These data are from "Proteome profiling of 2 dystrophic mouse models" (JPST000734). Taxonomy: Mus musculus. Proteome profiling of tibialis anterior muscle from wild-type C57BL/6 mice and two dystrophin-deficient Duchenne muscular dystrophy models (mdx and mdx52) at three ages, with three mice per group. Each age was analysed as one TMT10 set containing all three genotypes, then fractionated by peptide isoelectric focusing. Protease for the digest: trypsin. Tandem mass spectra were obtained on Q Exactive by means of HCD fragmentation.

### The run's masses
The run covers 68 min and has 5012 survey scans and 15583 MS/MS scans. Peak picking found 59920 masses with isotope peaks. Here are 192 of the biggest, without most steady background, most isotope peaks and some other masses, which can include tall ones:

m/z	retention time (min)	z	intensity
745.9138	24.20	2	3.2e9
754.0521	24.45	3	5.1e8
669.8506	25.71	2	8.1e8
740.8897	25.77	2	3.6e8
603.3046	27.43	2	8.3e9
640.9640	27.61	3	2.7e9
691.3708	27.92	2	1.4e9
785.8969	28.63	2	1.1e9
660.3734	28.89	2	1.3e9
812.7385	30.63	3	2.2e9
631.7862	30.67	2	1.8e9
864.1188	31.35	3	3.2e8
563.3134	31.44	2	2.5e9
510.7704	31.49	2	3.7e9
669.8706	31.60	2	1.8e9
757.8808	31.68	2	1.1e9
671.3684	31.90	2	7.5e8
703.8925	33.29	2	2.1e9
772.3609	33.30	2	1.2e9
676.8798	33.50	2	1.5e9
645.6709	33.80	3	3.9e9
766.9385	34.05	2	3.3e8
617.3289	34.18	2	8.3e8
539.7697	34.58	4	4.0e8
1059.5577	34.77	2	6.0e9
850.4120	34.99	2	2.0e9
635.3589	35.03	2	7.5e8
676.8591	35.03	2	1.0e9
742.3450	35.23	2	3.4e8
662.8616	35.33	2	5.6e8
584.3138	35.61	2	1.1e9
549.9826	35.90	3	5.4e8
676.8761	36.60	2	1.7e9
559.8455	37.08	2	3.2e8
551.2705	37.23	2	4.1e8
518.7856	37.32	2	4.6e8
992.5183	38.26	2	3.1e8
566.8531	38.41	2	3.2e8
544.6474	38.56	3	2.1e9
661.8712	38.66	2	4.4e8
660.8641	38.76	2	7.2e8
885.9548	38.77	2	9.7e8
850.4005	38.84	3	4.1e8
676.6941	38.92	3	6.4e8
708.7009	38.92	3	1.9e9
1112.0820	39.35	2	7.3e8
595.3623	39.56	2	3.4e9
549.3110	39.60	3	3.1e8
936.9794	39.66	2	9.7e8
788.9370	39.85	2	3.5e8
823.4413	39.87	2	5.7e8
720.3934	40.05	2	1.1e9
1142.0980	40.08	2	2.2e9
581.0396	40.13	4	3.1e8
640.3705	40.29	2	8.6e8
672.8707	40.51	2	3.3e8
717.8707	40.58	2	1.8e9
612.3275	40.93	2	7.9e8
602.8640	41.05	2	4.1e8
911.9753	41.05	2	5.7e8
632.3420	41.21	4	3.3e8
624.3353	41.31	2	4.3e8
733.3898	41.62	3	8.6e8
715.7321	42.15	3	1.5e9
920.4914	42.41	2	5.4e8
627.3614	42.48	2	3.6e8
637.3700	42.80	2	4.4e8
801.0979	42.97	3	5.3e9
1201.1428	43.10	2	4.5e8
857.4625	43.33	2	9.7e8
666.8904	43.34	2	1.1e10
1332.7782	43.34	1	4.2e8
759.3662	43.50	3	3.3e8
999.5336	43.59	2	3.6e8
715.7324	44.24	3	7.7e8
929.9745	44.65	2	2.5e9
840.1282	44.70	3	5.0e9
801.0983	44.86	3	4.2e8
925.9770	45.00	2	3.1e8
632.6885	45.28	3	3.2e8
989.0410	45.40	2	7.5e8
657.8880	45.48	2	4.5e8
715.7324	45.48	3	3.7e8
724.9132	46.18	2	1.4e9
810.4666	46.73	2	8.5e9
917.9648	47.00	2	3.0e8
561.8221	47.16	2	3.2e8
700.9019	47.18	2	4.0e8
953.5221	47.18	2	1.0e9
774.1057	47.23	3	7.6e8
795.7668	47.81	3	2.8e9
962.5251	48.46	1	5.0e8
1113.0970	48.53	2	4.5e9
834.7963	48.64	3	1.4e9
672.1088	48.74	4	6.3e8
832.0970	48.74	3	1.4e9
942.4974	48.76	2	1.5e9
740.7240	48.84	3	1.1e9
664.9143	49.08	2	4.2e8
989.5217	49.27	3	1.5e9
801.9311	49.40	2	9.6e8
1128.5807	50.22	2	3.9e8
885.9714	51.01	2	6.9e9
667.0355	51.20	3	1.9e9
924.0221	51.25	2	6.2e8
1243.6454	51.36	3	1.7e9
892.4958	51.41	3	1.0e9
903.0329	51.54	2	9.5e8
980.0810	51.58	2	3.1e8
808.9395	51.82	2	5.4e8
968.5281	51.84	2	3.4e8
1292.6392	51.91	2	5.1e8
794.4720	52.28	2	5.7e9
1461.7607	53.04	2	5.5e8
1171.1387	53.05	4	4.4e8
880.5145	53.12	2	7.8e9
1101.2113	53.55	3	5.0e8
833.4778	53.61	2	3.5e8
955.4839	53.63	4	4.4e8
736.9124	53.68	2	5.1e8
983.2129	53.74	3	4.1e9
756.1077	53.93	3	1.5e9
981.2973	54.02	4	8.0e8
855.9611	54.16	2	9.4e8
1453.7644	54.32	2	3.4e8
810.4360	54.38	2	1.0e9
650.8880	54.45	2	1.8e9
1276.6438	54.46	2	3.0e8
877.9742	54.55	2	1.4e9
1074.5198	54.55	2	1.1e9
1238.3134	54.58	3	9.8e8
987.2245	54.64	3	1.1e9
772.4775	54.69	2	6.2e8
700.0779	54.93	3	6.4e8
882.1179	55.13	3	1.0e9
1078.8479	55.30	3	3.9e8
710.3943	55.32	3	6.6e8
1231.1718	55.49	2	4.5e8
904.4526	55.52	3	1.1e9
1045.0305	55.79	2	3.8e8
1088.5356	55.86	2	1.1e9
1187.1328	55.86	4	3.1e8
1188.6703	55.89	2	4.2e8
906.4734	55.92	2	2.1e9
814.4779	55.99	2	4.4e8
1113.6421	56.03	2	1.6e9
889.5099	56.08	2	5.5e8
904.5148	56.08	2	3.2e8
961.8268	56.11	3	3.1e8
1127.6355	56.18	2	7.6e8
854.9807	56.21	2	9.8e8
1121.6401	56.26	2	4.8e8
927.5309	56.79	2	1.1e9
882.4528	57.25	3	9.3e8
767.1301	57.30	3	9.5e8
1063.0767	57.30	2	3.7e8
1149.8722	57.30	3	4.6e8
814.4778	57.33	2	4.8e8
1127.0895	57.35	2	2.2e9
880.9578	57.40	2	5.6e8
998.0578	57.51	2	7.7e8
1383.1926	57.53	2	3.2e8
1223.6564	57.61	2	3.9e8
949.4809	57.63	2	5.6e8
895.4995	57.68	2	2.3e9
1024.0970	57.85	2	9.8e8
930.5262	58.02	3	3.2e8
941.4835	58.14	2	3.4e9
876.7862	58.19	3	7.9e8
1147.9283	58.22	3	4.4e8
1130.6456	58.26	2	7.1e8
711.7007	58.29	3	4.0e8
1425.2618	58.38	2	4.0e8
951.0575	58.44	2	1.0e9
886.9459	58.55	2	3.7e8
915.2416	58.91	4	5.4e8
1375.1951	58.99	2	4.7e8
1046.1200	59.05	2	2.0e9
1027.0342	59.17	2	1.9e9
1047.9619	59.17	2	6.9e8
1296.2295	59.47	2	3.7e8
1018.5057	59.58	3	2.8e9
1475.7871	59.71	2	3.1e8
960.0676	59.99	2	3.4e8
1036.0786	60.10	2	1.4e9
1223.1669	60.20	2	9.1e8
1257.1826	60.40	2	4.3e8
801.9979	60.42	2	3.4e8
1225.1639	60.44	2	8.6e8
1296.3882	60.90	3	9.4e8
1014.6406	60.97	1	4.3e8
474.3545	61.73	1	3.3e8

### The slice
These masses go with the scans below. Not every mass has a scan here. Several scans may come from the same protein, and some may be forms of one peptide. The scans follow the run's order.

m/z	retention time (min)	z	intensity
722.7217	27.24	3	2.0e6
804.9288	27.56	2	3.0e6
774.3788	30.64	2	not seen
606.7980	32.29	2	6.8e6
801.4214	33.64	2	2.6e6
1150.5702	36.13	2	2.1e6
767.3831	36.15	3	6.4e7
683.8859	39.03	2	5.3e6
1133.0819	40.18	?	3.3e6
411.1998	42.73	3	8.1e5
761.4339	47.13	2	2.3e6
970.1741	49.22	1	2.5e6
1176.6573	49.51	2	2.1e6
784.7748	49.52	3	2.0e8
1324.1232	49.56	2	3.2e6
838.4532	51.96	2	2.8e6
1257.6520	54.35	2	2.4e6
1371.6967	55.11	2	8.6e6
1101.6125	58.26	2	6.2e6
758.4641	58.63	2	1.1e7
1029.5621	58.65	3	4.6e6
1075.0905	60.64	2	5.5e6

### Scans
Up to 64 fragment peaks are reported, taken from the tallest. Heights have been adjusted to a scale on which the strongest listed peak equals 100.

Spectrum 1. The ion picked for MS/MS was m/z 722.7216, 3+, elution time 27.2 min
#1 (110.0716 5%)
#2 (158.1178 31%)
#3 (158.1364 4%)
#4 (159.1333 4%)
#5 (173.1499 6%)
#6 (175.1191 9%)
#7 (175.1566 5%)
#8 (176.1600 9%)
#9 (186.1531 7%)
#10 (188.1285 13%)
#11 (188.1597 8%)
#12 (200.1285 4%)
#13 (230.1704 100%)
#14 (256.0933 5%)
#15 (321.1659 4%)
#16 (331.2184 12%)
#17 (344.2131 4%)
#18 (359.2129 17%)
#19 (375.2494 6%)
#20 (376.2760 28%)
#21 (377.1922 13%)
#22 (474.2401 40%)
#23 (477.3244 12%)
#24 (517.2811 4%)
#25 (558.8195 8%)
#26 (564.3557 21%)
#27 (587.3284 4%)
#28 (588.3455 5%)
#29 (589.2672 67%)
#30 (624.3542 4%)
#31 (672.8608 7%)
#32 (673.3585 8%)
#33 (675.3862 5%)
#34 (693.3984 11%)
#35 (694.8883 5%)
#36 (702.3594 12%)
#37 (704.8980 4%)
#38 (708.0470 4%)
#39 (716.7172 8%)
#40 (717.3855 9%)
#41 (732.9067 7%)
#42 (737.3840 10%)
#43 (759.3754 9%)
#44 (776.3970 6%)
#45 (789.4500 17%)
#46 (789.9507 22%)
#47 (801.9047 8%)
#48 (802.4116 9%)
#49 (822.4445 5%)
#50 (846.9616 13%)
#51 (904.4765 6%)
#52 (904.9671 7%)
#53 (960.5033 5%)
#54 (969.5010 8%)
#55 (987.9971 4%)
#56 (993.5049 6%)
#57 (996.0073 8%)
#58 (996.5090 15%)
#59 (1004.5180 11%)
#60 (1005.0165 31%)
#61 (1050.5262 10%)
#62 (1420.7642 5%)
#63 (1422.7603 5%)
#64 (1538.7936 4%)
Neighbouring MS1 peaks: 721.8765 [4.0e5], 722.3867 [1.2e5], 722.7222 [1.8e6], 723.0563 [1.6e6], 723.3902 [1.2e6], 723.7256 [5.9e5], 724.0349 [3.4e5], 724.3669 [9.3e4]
Ions assigned:
- 230.1704: intact tag
- 331.2184: a1+
- 359.2129: b1+
- 376.2760: y1+
- 474.2401: b2+
- 477.3244: y2+
- 558.8195: b6++
- 564.3557: y3+
- 587.3284: b7++
- 589.2672: b3+
- 672.8608: b9++
- 673.3585: b9++ M+1
- 675.3862: y4-H2O+
- 693.3984: y4+
- 716.7172: precursor-H2O+++
- 732.9067: y10++
- 737.3840: b10++
- 759.3754: b5+
- 789.4500: y11++
- 789.9507: y11++ M+1
- 801.9047: b11++
- 802.4116: b11++ M+1
- 822.4445: y5+
- 846.9616: y12++
- 904.4765: y13++
- 993.5049: y7+
- 1050.5262: y8+
Sequence: [TMT6plex]-Q[Deamidated]DDLGK[TMT6plex]GGNEESTK[TMT6plex]
Estimated confidence: 99%
Close rivals: -
Protein: Superoxide dismutase [Cu-Zn] (Sod1, P08228)

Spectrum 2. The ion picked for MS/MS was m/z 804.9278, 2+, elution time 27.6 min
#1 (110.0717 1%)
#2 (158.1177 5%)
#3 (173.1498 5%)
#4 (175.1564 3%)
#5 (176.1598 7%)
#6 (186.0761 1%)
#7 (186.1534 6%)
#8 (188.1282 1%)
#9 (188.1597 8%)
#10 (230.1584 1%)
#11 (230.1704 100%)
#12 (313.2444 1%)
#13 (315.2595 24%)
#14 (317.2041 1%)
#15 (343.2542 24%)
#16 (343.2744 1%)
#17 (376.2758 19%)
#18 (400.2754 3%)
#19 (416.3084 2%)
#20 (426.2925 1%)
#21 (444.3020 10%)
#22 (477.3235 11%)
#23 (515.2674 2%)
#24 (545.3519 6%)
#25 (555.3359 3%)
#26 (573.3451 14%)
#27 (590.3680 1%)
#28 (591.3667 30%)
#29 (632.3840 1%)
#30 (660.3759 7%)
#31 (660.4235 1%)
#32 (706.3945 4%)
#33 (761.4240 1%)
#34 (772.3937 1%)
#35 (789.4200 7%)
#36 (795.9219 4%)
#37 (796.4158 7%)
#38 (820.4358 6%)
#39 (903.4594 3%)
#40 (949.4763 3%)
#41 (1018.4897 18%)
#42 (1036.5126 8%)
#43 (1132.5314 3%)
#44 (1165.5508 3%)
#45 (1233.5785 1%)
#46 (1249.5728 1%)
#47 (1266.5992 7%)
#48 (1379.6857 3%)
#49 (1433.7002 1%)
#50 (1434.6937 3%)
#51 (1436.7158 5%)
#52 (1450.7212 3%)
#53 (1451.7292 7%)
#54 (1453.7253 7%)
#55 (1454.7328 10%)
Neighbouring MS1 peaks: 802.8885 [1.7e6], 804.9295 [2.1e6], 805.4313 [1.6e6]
Ions assigned:
- 230.1704: intact tag
- 315.2595: a1+
- 343.2542: b1+
- 376.2758: y1+
- 416.3084: a2+
- 426.2925: b2-H2O+
- 444.3020: b2+
- 477.3235: y2+
- 545.3519: a3+
- 555.3359: b3-H2O+
- 573.3451: b3+
- 591.3667: y3+
- 632.3840: a4+
- 660.3759: b4+
- 706.3945: y4+
- 761.4240: a5+
- 789.4200: b5+
- 795.9219: precursor-H2O++
- 796.4158: precursor-NH3++
- 820.4358: y5+
- 903.4594: b6+
- 949.4763: y6+
- 1018.4897: b7+
- 1036.5126: y7+
- 1132.5314: b8+
- 1165.5508: y8+
- 1233.5785: b9+
- 1249.5728: y9-NH3+
- 1266.5992: y9+
Sequence: [TMT6plex]-LTESENDNTK[TMT6plex]
Estimated confidence: 99%
Close rivals: -
Protein: PDZ and LIM domain protein 5 (Pdlim5, Q8CI51)

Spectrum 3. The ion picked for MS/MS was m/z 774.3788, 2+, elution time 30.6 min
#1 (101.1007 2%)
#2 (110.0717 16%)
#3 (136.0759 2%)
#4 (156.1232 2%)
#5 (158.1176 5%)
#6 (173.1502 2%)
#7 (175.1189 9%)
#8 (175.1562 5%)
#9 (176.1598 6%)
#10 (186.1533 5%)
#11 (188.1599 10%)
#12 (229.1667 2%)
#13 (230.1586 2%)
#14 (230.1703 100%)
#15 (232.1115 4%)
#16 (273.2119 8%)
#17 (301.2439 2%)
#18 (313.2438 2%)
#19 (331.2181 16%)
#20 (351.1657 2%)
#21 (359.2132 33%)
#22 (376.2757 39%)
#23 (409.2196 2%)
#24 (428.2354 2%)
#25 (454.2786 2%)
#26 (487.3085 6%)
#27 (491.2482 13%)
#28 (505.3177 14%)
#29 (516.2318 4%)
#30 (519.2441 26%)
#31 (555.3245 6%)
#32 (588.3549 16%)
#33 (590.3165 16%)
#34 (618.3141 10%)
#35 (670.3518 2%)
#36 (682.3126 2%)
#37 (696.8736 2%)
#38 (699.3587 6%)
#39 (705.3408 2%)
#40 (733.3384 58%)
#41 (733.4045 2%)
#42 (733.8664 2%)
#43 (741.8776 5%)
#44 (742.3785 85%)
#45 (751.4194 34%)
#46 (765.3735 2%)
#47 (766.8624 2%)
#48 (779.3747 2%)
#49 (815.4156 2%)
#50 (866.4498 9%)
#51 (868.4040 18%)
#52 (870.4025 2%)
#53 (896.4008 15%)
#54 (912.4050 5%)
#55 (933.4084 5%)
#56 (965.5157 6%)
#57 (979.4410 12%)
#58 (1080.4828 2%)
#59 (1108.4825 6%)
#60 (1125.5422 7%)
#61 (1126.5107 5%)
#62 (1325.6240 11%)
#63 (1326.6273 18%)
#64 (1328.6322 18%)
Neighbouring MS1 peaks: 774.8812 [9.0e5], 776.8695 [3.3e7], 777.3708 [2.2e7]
Ions assigned:
- 136.0759: imm(Y)
- 230.1703: intact tag
- 331.2181: a1+
- 359.2132: b1+
- 376.2757: y1+
- 487.3085: y2-H2O+
- 491.2482: a2+
- 505.3177: y2+
- 519.2441: b2+
- 588.3549: y3-CH4SO+
- 590.3165: a3+
- 618.3141: b3+
- 705.3408: a4+
- 733.3384: b4+
- 742.3785: precursor-CH4SO++
- 751.4194: y4-CH4SO+
- 765.3735: precursor-H2O++
- 815.4156: y4+
- 866.4498: y5-CH4SO+
- 868.4040: a5+
- 896.4008: b5+
- 965.5157: y6-CH4SO+
- 979.4410: b6-CH4SO+
- 1108.4825: b7-CH4SO+
- 1125.5422: y7-CH4SO+
Sequence: [TMT6plex]-EC[Carbamidomethyl]VDYM[Oxidation]EK[TMT6plex]
Estimated confidence: 99%
Close rivals: -
Protein: RalA-binding protein 1 (Ralbp1, Q62172)

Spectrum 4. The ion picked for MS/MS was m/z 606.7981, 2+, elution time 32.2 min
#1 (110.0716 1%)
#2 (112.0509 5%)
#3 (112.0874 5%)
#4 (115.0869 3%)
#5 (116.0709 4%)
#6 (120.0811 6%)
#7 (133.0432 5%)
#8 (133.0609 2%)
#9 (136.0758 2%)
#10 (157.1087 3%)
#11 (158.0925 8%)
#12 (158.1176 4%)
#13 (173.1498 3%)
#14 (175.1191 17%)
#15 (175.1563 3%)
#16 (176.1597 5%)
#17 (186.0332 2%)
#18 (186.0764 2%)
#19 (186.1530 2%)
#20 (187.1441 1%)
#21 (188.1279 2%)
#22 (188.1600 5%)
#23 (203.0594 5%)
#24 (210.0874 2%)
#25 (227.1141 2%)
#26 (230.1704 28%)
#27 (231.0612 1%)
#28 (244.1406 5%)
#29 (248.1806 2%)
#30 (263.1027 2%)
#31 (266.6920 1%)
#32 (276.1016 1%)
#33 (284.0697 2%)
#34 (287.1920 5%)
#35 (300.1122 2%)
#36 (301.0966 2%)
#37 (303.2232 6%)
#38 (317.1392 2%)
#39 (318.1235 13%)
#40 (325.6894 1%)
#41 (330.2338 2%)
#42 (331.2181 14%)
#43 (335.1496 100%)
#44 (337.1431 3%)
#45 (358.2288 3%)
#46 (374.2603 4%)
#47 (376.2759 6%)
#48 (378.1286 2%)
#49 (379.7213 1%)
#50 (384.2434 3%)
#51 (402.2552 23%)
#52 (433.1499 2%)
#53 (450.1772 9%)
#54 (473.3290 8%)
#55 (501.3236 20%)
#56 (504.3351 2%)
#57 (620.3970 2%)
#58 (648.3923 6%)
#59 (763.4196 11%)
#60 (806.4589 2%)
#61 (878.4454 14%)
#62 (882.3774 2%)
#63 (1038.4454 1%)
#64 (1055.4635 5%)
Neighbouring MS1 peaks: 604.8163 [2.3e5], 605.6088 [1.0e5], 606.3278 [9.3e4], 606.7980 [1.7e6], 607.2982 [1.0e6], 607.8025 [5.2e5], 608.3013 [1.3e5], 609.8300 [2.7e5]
Ions assigned:
- 112.0874: imm(R-NH3)
- 120.0811: imm(F)
- 133.0432: imm(C(cam))
- 157.1087: y1-H2O+
- 158.0925: y1-NH3+
- 175.1191: y1+
- 230.1704: intact tag
- 231.0612: internal DD
- 263.1027: internal FD
- 303.2232: a1+
- 317.1392: y2-H2O+
- 318.1235: y2-NH3+
- 331.2181: b1+
- 335.1496: y2+
- 374.2603: a2+
- 378.1286: internal FDD
- 384.2434: b2-H2O+
- 402.2552: b2+
- 433.1499: y3-NH3+
- 450.1772: y3+
- 473.3290: a3+
- 501.3236: b3+
- 620.3970: a4+
- 648.3923: b4+
- 763.4196: b5+
- 878.4454: b6+
- 882.3774: y7+
Sequence: [TMT6plex]-TAVFDDC[Carbamidomethyl]R
Estimated confidence: 99%
Close rivals: -
Protein: Syntaxin-binding protein 3 (Stxbp3, Q60770)

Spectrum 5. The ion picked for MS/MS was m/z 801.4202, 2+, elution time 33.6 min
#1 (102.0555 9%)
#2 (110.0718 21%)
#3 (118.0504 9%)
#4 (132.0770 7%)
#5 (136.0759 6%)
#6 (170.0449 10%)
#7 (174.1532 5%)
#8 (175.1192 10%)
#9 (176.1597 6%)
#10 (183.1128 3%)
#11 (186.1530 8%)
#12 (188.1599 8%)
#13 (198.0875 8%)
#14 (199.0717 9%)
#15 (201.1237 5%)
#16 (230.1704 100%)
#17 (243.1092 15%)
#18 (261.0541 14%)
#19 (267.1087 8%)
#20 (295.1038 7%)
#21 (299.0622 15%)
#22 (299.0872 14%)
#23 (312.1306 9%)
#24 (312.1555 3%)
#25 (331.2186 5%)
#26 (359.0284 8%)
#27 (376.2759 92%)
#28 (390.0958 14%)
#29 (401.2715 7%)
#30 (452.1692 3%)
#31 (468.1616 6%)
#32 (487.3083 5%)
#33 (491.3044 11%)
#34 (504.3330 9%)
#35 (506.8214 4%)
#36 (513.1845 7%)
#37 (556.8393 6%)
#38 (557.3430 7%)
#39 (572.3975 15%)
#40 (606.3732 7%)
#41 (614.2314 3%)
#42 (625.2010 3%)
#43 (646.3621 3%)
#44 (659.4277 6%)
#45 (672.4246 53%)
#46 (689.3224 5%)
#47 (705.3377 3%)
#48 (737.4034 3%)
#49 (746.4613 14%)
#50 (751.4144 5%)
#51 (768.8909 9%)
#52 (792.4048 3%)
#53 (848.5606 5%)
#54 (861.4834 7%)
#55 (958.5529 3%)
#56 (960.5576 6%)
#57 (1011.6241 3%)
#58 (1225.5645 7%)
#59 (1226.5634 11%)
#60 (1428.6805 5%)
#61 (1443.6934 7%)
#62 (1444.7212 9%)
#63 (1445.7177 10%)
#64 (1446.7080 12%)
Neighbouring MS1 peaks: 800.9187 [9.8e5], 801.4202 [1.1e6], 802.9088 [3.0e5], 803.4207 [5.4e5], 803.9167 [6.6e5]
Ions assigned: no assignments
Sequence: unidentified

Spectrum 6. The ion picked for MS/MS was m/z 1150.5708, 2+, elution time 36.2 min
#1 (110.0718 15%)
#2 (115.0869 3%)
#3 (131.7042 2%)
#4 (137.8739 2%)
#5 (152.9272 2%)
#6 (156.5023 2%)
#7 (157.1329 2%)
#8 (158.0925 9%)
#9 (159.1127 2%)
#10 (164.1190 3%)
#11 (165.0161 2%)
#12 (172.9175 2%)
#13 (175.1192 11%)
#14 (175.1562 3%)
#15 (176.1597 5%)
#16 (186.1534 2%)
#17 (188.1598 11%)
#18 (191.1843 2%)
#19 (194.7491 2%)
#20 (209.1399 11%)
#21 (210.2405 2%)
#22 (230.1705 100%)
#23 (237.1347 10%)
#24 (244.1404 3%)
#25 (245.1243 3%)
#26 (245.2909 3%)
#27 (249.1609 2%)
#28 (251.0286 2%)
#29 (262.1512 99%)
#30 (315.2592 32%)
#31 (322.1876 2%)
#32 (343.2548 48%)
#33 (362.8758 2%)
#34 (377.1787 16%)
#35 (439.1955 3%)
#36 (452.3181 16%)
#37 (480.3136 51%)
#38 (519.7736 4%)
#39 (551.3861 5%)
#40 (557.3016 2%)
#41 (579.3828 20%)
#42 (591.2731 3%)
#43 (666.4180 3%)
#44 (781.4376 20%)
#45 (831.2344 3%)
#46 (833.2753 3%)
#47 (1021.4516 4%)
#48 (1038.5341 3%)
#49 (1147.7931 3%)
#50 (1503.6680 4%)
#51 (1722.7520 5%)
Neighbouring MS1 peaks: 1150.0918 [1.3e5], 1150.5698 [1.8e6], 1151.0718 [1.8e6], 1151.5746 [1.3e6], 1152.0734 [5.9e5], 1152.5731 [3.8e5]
Ions assigned:
- 110.0718: imm(H)
- 158.0925: y1-NH3+
- 175.1192: y1+
- 209.1399: internal HV-CO
- 230.1705: intact tag
- 237.1347: internal HV
- 244.1404: y2-H2O+
- 245.1243: y2-NH3+
- 262.1512: y2+
- 315.2592: a1+
- 343.2548: b1+
- 377.1787: y3+
- 439.1955: internal HVSD
- 452.3181: a2+
- 480.3136: b2+
- 551.3861: a3+
- 579.3828: b3+
- 591.2731: y5+
- 666.4180: b4+
- 781.4376: b5+
- 1021.4516: y10+
- 1038.5341: b7+
Sequence: [TMT6plex]-IHVSDQELQSANASVDDSR
Estimated confidence: 99%
Close rivals: -
Protein: Ubiquitin-like modifier-activating enzyme 1 (Uba1, Q02053)

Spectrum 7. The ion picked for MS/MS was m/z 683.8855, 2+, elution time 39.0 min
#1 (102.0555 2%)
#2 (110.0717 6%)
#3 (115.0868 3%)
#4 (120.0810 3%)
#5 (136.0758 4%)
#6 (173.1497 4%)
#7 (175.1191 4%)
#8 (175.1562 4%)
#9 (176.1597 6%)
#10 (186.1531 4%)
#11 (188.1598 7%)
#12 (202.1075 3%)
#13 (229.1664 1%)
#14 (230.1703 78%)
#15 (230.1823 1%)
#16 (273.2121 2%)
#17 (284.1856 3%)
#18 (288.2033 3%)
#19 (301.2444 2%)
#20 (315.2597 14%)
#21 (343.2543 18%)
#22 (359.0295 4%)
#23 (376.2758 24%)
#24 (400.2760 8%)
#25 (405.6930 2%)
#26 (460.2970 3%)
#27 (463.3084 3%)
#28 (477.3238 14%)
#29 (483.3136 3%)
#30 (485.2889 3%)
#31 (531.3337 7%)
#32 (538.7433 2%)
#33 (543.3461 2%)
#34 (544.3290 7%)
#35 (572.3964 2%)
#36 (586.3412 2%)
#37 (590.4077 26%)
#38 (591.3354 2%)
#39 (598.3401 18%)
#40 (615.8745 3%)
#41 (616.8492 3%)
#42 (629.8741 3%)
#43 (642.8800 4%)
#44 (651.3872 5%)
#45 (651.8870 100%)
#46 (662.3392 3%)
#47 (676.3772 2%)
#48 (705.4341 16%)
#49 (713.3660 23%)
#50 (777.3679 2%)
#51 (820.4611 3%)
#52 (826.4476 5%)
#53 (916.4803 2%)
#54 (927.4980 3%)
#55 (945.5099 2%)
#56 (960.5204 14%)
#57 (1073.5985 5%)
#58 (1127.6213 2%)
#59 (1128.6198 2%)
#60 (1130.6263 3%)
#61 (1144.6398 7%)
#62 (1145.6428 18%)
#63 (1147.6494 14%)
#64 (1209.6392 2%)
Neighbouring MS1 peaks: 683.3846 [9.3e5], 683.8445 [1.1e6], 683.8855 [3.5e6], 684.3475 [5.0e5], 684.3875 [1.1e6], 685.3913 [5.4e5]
Ions assigned:
- 230.1703: intact tag
- 315.2597: a1+
- 343.2543: b1+
- 376.2758: y1+
- 400.2760: b2+
- 460.2970: y2-NH3+
- 477.3238: y2+
- 483.3136: b3-CH4SO+
- 572.3964: y3-H2O+
- 590.4077: y3+
- 598.3401: b4-CH4SO+
- 651.8870: precursor-CH4SO++
- 662.3392: b4+
- 705.4341: y4+
- 713.3660: b5-CH4SO+
- 777.3679: b5+
- 820.4611: y5+
- 826.4476: b6-CH4SO+
- 927.4980: b7-CH4SO+
- 960.5204: y7-CH4SO+
Sequence: [TMT6plex]-LGM[Oxidation]DDLTK[TMT6plex]
Estimated confidence: 99%
Close rivals: -
Protein: Sister chromatid cohesion protein PDS5 homolog B (Pds5b, Q4VA53)

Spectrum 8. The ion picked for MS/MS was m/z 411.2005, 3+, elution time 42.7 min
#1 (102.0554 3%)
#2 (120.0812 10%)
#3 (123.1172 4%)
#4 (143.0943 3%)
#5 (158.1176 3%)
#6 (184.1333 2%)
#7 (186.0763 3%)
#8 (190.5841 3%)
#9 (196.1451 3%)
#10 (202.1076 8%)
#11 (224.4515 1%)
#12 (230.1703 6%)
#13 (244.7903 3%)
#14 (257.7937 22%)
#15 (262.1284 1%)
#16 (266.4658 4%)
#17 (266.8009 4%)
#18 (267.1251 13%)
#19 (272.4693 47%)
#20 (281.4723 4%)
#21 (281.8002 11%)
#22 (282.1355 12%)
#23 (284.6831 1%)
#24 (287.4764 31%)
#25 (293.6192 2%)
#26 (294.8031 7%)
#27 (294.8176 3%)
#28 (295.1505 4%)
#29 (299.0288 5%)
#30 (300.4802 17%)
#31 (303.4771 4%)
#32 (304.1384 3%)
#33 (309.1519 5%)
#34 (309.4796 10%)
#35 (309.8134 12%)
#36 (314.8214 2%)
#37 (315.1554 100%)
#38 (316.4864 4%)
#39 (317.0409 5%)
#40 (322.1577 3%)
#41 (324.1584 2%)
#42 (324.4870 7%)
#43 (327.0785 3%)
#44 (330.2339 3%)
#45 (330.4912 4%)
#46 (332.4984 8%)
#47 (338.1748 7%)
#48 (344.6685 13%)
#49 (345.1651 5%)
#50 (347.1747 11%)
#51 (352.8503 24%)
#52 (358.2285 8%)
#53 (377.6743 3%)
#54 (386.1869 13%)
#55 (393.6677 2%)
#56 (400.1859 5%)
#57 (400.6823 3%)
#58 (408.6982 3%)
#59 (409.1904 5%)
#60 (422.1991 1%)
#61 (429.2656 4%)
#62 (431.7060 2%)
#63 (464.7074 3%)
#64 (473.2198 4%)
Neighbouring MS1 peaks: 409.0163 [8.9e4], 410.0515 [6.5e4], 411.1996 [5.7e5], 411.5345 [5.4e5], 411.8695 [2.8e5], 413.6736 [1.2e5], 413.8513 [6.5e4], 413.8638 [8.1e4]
Ions assigned: no assignments
Sequence: none found

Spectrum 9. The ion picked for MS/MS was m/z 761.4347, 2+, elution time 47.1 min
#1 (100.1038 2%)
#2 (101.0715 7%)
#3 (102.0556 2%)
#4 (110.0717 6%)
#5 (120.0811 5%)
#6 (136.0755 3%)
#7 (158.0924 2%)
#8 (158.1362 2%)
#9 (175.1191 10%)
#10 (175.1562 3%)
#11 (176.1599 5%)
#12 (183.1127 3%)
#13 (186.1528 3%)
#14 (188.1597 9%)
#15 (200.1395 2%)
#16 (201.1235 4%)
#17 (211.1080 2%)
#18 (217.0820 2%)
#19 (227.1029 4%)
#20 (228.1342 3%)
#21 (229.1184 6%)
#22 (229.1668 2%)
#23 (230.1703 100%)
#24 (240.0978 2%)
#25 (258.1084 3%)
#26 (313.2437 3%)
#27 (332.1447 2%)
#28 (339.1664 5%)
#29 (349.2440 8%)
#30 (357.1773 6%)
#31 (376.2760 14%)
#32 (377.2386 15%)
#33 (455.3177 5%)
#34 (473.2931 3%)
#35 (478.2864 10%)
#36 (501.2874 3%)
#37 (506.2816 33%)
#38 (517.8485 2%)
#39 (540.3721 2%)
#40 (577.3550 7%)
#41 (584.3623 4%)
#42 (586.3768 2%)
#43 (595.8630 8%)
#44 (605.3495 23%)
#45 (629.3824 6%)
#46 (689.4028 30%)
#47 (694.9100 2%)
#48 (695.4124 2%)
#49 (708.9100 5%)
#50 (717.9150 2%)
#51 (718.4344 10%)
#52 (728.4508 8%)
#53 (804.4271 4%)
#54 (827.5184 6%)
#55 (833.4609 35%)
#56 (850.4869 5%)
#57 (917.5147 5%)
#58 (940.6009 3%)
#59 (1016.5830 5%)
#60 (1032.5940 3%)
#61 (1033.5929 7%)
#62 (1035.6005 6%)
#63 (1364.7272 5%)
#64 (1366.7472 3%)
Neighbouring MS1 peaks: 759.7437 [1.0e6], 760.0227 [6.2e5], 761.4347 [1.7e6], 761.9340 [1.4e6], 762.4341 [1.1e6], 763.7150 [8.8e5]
Ions assigned:
- 102.0556: imm(E)
- 120.0811: imm(F)
- 201.1235: internal EV-CO
- 211.1080: internal EV-H2O
- 217.0820: y2-H2O+
- 227.1029: internal PQ[Deamidated]
- 229.1184: internal EV
- 230.1703: intact tag
- 332.1447: y3+
- 349.2440: a1+
- 377.2386: b1+
- 455.3177: internal K[TMT6plex]P
- 473.2931: internal DK[TMT6plex]
- 478.2864: a2+
- 506.2816: b2+
- 577.3550: a3+
- 584.3623: internal K[TMT6plex]PQ[Deamidated]
- 586.3768: internal IDK[TMT6plex]
- 595.8630: b6++
- 605.3495: b3+
- 689.4028: y4+
- 708.9100: b8++
- 718.4344: b4+
- 804.4271: y5+
- 833.4609: b5+
- 917.5147: y6+
- 1016.5830: y7+
Sequence: [TMT6plex]-FEVIDK[TMT6plex]PQ[Deamidated]S
Estimated confidence: 98%
Close rivals: -
Protein: ATP synthase peripheral stalk subunit F6, mitochondrial (Atp5pf, P97450)

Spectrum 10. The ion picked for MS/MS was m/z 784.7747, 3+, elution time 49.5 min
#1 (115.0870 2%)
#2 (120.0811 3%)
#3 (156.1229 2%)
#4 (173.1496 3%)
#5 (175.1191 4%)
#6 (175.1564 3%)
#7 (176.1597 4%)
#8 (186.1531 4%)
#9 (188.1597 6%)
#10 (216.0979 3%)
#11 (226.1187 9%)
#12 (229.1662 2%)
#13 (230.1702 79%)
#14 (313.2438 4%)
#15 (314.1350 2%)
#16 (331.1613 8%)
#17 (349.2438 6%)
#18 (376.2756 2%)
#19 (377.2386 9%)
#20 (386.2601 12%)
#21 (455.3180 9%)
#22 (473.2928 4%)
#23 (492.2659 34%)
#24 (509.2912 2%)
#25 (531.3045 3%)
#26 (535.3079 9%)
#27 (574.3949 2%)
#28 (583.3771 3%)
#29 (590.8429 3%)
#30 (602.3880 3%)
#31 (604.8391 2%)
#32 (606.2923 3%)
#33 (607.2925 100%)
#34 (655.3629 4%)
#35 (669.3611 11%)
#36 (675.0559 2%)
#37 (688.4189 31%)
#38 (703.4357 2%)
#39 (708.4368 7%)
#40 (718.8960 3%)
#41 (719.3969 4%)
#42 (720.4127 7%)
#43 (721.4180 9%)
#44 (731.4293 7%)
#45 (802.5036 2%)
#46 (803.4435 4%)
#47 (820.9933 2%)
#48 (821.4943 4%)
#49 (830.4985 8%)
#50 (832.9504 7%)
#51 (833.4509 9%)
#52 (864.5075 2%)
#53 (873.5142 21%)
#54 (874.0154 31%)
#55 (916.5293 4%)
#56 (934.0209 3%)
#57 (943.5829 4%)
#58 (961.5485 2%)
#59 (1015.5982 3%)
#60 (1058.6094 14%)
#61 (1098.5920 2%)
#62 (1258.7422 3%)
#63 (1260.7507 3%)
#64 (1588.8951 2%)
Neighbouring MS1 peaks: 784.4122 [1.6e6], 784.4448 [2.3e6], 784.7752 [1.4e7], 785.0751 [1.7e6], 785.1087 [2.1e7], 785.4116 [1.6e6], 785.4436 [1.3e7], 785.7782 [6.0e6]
Ions assigned:
- 120.0811: imm(F)
- 216.0979: y2-H2O+
- 226.1187: internal PQ
- 230.1702: intact tag
- 314.1350: y3-NH3+
- 331.1613: y3+
- 349.2438: a1+
- 377.2386: b1+
- 455.3180: internal PK[TMT6plex]
- 473.2928: internal DK[TMT6plex]
- 492.2659: b2+
- 531.3045: b5++
- 583.3771: internal K[TMT6plex]PQ
- 602.3880: internal PK[TMT6plex]F
- 604.8391: b6++
- 607.2925: b3+
- 669.3611: b7++
- 688.4189: y4+
- 718.8960: b8++
- 719.3969: b8++ M+1
- 731.4293: internal PK[TMT6plex]FE
- 803.4435: y5+
- 830.4985: internal PK[TMT6plex]FEV
- 832.9504: b10++
- 833.4509: b10++ M+1
- 864.5075: y11-H2O++
- 873.5142: y11++
- 874.0154: y11++ M+1
- 916.5293: y6+
- 943.5829: internal PK[TMT6plex]FEVI
- 1015.5982: y7+
Sequence: [TMT6plex]-FDDPK[TMT6plex]FEVIDK[TMT6plex]PQS
Estimated confidence: 99%
Close rivals: -
Protein: ATP synthase peripheral stalk subunit F6, mitochondrial (Atp5pf, P97450)

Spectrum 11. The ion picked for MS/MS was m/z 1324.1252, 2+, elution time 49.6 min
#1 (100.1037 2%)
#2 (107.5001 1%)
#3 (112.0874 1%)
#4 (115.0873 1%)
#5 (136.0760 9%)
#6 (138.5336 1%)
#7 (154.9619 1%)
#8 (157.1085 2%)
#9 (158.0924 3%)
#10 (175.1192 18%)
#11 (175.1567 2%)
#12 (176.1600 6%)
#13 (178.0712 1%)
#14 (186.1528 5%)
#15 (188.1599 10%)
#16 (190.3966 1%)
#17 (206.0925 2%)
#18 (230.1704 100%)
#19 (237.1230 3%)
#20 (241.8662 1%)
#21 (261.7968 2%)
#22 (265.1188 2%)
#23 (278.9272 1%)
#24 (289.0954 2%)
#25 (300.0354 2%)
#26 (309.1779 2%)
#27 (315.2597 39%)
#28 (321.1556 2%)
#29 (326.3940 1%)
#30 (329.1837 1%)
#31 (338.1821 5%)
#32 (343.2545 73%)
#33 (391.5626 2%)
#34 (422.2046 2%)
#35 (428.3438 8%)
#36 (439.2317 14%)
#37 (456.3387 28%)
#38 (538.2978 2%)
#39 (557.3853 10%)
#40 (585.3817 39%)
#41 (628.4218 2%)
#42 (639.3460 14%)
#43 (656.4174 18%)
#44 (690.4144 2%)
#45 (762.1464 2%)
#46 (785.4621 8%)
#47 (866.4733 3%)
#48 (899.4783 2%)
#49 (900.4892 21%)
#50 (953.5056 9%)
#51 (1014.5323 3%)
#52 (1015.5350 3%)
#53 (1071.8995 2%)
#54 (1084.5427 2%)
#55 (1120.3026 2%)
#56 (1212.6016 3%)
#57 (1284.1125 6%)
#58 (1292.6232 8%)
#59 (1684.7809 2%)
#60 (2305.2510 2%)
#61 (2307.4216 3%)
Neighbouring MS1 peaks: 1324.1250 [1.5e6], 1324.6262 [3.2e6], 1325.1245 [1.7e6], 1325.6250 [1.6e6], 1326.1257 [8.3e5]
Ions assigned:
- 112.0874: imm(R-NH3)
- 136.0760: imm(Y)
- 157.1085: y1-H2O+
- 158.0924: y1-NH3+
- 175.1192: y1+
- 230.1704: intact tag
- 237.1230: internal TY-CO
- 265.1188: internal TY
- 289.0954: internal C[Carbamidomethyl]Q
- 315.2597: a1+
- 321.1556: y2-NH3+
- 329.1837: internal NIT
- 338.1821: y2+
- 343.2545: b1+
- 422.2046: y3-NH3+
- 428.3438: a2+
- 439.2317: y3+
- 456.3387: b2+
- 538.2978: y4+
- 557.3853: a3+
- 585.3817: b3+
- 628.4218: a4+
- 639.3460: y5+
- 656.4174: b4+
- 785.4621: b5+
- 866.4733: y7+
- 900.4892: b6+
- 953.5056: y8+
- 1014.5323: b7+
- 1015.5350: b7+ M+1
- 1084.5427: y9+
- 1212.6016: y10+
Sequence: [TMT6plex]-LIEAEDNM[Oxidation]NC[Carbamidomethyl]QMSNITVTYR
Estimated confidence: 99%
Close rivals: -
Protein: Small nuclear ribonucleoprotein Sm D3 (Snrpd3, P62320)

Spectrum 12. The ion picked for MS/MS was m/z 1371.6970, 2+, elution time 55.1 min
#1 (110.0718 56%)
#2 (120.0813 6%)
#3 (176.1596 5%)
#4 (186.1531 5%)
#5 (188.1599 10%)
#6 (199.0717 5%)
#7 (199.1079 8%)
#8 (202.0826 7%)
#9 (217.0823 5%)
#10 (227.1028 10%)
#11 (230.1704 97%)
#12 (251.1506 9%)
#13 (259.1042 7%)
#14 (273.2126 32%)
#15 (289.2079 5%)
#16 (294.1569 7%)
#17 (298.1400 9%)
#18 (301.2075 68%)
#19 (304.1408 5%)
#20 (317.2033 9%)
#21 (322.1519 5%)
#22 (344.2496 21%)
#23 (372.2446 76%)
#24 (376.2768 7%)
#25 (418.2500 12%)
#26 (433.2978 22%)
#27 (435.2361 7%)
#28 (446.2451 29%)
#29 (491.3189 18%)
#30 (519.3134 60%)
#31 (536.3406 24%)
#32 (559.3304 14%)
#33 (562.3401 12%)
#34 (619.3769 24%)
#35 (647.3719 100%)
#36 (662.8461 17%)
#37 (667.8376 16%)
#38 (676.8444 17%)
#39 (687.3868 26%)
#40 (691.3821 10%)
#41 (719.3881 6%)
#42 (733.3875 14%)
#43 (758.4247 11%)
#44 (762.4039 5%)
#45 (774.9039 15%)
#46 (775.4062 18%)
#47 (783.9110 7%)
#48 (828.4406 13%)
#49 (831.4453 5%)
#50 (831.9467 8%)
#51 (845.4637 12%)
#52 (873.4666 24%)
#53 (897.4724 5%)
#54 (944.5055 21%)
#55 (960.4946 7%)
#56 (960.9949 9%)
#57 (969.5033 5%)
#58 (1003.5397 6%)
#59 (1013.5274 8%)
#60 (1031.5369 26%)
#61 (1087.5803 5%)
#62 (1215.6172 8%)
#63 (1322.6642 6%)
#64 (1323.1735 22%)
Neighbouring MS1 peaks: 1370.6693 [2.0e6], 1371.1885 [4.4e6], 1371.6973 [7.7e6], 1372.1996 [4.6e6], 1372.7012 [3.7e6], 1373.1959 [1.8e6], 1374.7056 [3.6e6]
Ions assigned:
- 110.0718: imm(H)
- 120.0813: imm(F)
- 199.0717: internal ES-H2O
- 199.1079: internal PE-CO
- 202.0826: internal NS
- 217.0823: internal ES
- 227.1028: internal PE
- 230.1704: intact tag
- 251.1506: internal HL
- 259.1042: internal NSG
- 273.2126: a1+
- 298.1400: internal PEA
- 301.2075: b1+
- 304.1408: internal PSH-H2O
- 322.1519: internal PSH
- 344.2496: a2+
- 372.2446: b2+
- 435.2361: internal PSHL
- 491.3189: a3+
- 519.3134: b3+
- 619.3769: a4+
- 647.3719: b4+
- 733.3875: b12++
- 774.9039: b13-H2O++
- 775.4062: b13-H2O++ M+1
- 783.9110: b13++
- 831.4453: b14-H2O++
- 831.9467: b14-NH3++
- 873.4666: b6+
- 897.4724: b15++
- 944.5055: b7+
- 960.4946: b17-H2O++
- 960.9949: b17-NH3++
- 969.5033: b17++
- 1003.5397: a8+
- 1013.5274: b8-H2O+
- 1031.5369: b8+
- 1215.6172: b10+
Sequence: [TMT6plex]-AAFQPEASPSHLTLNSGLVESEDL isolated at M+1
Estimated confidence: 99%
Close rivals: -
Protein: Palladin (Palld, Q9ET54)

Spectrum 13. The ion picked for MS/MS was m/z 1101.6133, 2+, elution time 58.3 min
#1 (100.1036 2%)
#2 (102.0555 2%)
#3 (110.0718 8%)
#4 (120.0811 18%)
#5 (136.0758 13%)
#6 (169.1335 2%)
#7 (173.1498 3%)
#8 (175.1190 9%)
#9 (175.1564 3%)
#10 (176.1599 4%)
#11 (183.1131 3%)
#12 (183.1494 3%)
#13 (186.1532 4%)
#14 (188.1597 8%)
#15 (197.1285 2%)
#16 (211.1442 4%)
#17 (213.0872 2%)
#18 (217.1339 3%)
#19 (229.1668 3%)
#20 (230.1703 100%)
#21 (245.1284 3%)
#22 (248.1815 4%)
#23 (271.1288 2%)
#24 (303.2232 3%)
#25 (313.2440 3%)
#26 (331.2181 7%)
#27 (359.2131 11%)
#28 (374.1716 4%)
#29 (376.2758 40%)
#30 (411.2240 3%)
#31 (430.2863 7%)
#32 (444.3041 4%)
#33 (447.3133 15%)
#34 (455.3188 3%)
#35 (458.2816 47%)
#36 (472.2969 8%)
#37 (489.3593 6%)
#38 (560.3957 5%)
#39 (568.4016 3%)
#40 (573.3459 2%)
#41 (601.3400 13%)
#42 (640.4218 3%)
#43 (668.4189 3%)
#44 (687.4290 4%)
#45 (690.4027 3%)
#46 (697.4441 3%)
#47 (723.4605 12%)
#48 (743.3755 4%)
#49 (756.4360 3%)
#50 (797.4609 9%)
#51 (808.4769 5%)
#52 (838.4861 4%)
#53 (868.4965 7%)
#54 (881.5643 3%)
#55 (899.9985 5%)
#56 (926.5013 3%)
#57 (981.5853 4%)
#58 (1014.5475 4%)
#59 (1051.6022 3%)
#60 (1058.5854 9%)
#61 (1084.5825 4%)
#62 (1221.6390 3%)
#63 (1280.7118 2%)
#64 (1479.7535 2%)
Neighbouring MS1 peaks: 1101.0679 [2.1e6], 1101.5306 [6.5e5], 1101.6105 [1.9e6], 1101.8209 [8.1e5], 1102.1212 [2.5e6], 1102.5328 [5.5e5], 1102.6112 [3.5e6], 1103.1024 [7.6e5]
Ions assigned:
- 102.0555: imm(E)
- 136.0758: imm(Y)
- 230.1703: intact tag
- 376.2758: y1+
- 411.2240: internal PLEA
- 430.2863: a1+
- 447.3133: y2+
- 458.2816: b1+
- 560.3957: y3+
- 601.3400: b8++
- 640.4218: a3+
- 668.4189: b3+
- 723.4605: y4+
- 797.4609: b4+
- 838.4861: y5+
- 868.4965: b5+
- 981.5853: b6+
- 1058.5854: y7+
- 1221.6390: y8+
- 1479.7535: b10+
Sequence: [TMT6plex]-K[Succinyl]PLEALYGYDYLAK[TMT6plex]
Estimated confidence: 90%
Close rivals: -
Protein: Serine hydrolase BPHL (Bphl, Q8R164)

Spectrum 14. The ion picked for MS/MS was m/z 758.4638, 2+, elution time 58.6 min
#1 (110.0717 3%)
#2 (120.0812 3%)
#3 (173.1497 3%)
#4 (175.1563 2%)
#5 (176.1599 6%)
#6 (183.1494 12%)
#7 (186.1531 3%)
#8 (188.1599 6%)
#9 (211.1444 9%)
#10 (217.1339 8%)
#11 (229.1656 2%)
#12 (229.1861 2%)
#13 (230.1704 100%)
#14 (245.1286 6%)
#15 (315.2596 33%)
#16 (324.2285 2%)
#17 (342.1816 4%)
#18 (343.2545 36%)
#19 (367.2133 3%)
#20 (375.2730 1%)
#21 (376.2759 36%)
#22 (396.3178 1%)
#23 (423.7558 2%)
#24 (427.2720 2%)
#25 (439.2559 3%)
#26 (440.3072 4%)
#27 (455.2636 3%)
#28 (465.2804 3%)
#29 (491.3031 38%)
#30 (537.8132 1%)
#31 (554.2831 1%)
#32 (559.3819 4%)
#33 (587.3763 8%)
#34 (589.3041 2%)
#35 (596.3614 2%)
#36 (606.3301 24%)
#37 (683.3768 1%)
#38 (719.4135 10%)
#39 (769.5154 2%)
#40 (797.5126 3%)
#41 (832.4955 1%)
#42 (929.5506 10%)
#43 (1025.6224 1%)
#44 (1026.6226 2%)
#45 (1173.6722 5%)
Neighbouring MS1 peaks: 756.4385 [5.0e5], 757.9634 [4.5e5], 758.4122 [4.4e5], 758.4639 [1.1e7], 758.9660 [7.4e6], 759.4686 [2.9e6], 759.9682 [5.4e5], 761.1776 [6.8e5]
Ions assigned:
- 120.0812: imm(F)
- 183.1494: internal PI-CO
- 211.1444: internal PI
- 217.1339: internal PF-CO
- 230.1704: intact tag
- 245.1286: internal PF
- 315.2596: a1+
- 324.2285: internal PII
- 342.1816: internal PFP
- 343.2545: b1+
- 376.2759: y1+
- 439.2559: internal PIID
- 440.3072: b2+
- 455.2636: internal PFPI
- 465.2804: y6++
- 491.3031: y2+
- 554.2831: internal PIIDD
- 559.3819: a3+
- 587.3763: b3+
- 589.3041: y3-NH3+
- 606.3301: y3+
- 683.3768: internal PFPIID
- 719.4135: y4+
- 769.5154: a5+
- 797.5126: b5+
- 832.4955: y5+
- 929.5506: y6+
- 1025.6224: b7+
- 1026.6226: b7+ M+1
- 1173.6722: y8+
Sequence: [TMT6plex]-LPFPIIDDK[TMT6plex]
Estimated confidence: 99%
Close rivals: -
Protein: Peroxiredoxin-6 (Prdx6, O08709)

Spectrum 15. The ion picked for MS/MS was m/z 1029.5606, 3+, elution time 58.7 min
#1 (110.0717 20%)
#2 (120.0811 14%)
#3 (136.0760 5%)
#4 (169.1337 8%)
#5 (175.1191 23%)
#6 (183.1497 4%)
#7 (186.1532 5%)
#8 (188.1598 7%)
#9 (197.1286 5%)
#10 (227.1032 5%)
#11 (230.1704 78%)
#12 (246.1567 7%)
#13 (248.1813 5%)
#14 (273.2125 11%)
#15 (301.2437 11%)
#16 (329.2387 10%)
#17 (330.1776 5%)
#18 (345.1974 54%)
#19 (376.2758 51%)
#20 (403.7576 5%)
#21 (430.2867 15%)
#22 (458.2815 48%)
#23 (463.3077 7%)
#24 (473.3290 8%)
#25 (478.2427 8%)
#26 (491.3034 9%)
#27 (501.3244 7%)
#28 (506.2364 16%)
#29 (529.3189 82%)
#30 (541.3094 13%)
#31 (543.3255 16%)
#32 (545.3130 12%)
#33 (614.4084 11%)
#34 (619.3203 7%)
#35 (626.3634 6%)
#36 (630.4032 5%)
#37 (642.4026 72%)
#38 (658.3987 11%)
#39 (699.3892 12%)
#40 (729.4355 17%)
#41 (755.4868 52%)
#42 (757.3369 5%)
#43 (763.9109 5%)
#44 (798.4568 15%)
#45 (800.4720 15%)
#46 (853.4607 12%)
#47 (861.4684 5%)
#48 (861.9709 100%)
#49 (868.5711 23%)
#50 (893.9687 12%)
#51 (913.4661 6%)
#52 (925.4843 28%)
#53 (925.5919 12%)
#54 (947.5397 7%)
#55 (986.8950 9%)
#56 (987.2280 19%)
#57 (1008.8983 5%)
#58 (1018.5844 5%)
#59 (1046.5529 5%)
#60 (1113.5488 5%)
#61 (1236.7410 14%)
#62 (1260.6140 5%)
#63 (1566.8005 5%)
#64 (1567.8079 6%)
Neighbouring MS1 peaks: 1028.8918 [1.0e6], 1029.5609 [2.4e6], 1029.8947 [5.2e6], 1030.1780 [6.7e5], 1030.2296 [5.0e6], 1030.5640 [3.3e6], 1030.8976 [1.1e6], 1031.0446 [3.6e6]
Ions assigned:
- 175.1191: y1+
- 230.1704: intact tag
- 246.1567: y2+
- 330.1776: y3-NH3+
- 345.1974: b1+
- 430.2867: a2+
- 458.2815: b2+
- 501.3244: a3+
- 529.3189: b3+
- 543.3255: y5+
- 614.4084: a4+
- 626.3634: y6-CH4SO+
- 642.4026: b4+
- 755.4868: b5+
- 798.4568: internal PVEK[TMT6plex]D
- 853.4607: y21+++
- 861.9709: y14-CH4SO++
- 868.5711: b6+
- 893.9687: y14++
- 925.4843: y9-CH4SO+
- 925.5919: b7+
- 1236.7410: b10-CH4SO+
Sequence: [TMT6plex]-DLAILLGM[Oxidation]LDPVEK[TMT6plex]DANNM[Oxidation]PVTAR
Estimated confidence: 90%
Close rivals: -
Protein: a variant or close relative of Peroxiredoxin-6 (Prdx6, O08709)

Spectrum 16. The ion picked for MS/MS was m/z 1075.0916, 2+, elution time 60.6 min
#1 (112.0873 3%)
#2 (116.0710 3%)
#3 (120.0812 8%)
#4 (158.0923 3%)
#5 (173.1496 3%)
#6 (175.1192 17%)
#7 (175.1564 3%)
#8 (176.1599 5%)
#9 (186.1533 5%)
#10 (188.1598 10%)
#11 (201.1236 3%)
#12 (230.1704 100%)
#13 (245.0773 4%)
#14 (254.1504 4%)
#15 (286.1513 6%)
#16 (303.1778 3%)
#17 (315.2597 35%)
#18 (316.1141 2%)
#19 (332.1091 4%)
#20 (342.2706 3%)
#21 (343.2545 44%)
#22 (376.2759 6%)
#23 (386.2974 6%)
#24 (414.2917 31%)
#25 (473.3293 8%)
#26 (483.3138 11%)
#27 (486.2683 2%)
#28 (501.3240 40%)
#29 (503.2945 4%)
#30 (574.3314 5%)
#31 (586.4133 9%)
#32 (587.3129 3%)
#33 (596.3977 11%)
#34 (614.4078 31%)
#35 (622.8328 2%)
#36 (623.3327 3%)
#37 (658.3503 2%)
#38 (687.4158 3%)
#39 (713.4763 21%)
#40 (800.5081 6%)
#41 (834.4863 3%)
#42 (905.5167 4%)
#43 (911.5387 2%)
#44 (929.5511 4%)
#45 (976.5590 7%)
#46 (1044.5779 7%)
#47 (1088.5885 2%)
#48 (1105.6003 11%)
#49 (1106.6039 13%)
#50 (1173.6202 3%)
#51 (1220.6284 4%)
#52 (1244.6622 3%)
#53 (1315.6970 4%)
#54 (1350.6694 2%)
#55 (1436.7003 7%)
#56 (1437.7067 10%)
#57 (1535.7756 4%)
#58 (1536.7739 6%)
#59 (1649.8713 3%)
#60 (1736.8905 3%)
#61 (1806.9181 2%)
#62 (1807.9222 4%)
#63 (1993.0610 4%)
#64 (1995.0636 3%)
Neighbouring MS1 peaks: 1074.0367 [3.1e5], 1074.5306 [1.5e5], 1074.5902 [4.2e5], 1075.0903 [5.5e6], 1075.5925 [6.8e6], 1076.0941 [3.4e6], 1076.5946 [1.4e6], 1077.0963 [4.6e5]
Ions assigned:
- 112.0873: imm(R-NH3)
- 120.0812: imm(F)
- 158.0923: y1-NH3+
- 175.1192: y1+
- 201.1236: internal SL
- 230.1704: intact tag
- 245.0773: internal ED
- 286.1513: y2-NH3+
- 303.1778: y2+
- 315.2597: a1+
- 316.1141: internal DEA
- 332.1091: internal SED
- 343.2545: b1+
- 386.2974: a2+
- 414.2917: b2+
- 473.3293: a3+
- 483.3138: b3-H2O+
- 486.2683: y4-NH3+
- 501.3240: b3+
- 503.2945: y4+
- 574.3314: y5+
- 586.4133: a4+
- 596.3977: b4-H2O+
- 614.4078: b4+
- 687.4158: y6+
- 713.4763: b5+
- 800.5081: b6+
- 834.4863: y7+
- 905.5167: y8+
- 911.5387: b7-H2O+
- 929.5511: b7+
- 976.5590: y9+
- 1044.5779: b8+
- 1105.6003: y10+
- 1106.6039: y10+ M+1
- 1173.6202: b9+
- 1220.6284: y11+
- 1244.6622: b10+
- 1315.6970: b11+
- 1436.7003: y13+
- 1437.7067: y13+ M+1
- 1535.7756: y14+
- 1536.7739: y14+ M+1
- 1806.9181: y17+
- 1807.9222: y17+ M+1
Sequence: [TMT6plex]-IASLVSEDEAAFLASLQR
Estimated confidence: 99%
Close rivals: -
Protein: Alanine--tRNA ligase, mitochondrial (Aars2, Q14CH7)

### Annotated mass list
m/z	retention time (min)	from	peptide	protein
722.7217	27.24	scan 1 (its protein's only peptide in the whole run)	[TMT6plex]-Q[Deamidated]DDLGK[TMT6plex]GGNEESTK[TMT6plex]	Sod1 (rests on one peptide)
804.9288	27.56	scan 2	[TMT6plex]-LTESENDNTK[TMT6plex]	Pdlim5
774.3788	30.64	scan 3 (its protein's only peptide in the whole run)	[TMT6plex]-EC[Carbamidomethyl]VDYM[Oxidation]EK[TMT6plex]	Ralbp1 (rests on one peptide)
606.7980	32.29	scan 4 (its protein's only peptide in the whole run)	[TMT6plex]-TAVFDDC[Carbamidomethyl]R	Stxbp3 (rests on one peptide)
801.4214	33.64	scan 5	unassigned	-
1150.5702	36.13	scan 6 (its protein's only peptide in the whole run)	[TMT6plex]-IHVSDQELQSANASVDDSR	Uba1 (rests on one peptide)
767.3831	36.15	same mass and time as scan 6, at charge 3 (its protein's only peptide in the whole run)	[TMT6plex]-IHVSDQELQSANASVDDSR	Uba1 (rests on one peptide)
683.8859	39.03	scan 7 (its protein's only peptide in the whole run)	[TMT6plex]-LGM[Oxidation]DDLTK[TMT6plex]	Pds5b (rests on one peptide)
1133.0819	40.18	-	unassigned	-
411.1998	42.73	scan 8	unassigned	-
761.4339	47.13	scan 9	[TMT6plex]-FEVIDK[TMT6plex]PQ[Deamidated]S	Atp5pf
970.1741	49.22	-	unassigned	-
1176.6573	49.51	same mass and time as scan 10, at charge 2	[TMT6plex]-FDDPK[TMT6plex]FEVIDK[TMT6plex]PQS	Atp5pf
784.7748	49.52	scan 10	[TMT6plex]-FDDPK[TMT6plex]FEVIDK[TMT6plex]PQS	Atp5pf
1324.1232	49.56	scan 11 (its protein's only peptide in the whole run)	[TMT6plex]-LIEAEDNM[Oxidation]NC[Carbamidomethyl]QMSNITVTYR	Snrpd3 (rests on one peptide)
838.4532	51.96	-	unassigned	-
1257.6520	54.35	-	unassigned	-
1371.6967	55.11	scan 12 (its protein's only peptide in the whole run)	[TMT6plex]-AAFQPEASPSHLTLNSGLVESEDL isolated at M+1	Palld (rests on one peptide)
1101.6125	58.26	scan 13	[TMT6plex]-K[Succinyl]PLEALYGYDYLAK[TMT6plex]	Bphl
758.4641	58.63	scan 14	[TMT6plex]-LPFPIIDDK[TMT6plex]	Prdx6
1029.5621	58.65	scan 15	[TMT6plex]-DLAILLGM[Oxidation]LDPVEK[TMT6plex]DANNM[Oxidation]PVTAR	a variant or close relative of Prdx6
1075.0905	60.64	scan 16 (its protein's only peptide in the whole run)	[TMT6plex]-IASLVSEDEAAFLASLQR	Aars2 (rests on one peptide)

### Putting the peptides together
- Scans 9 and 10: 2 peptides of ATP synthase peripheral stalk subunit F6, mitochondrial (Atp5pf, P97450). These scans cover residues 95-108 of its 108 residues.
- Scans 14 and 15: 2 peptides of Peroxiredoxin-6 (Prdx6, O08709) or of its close relatives.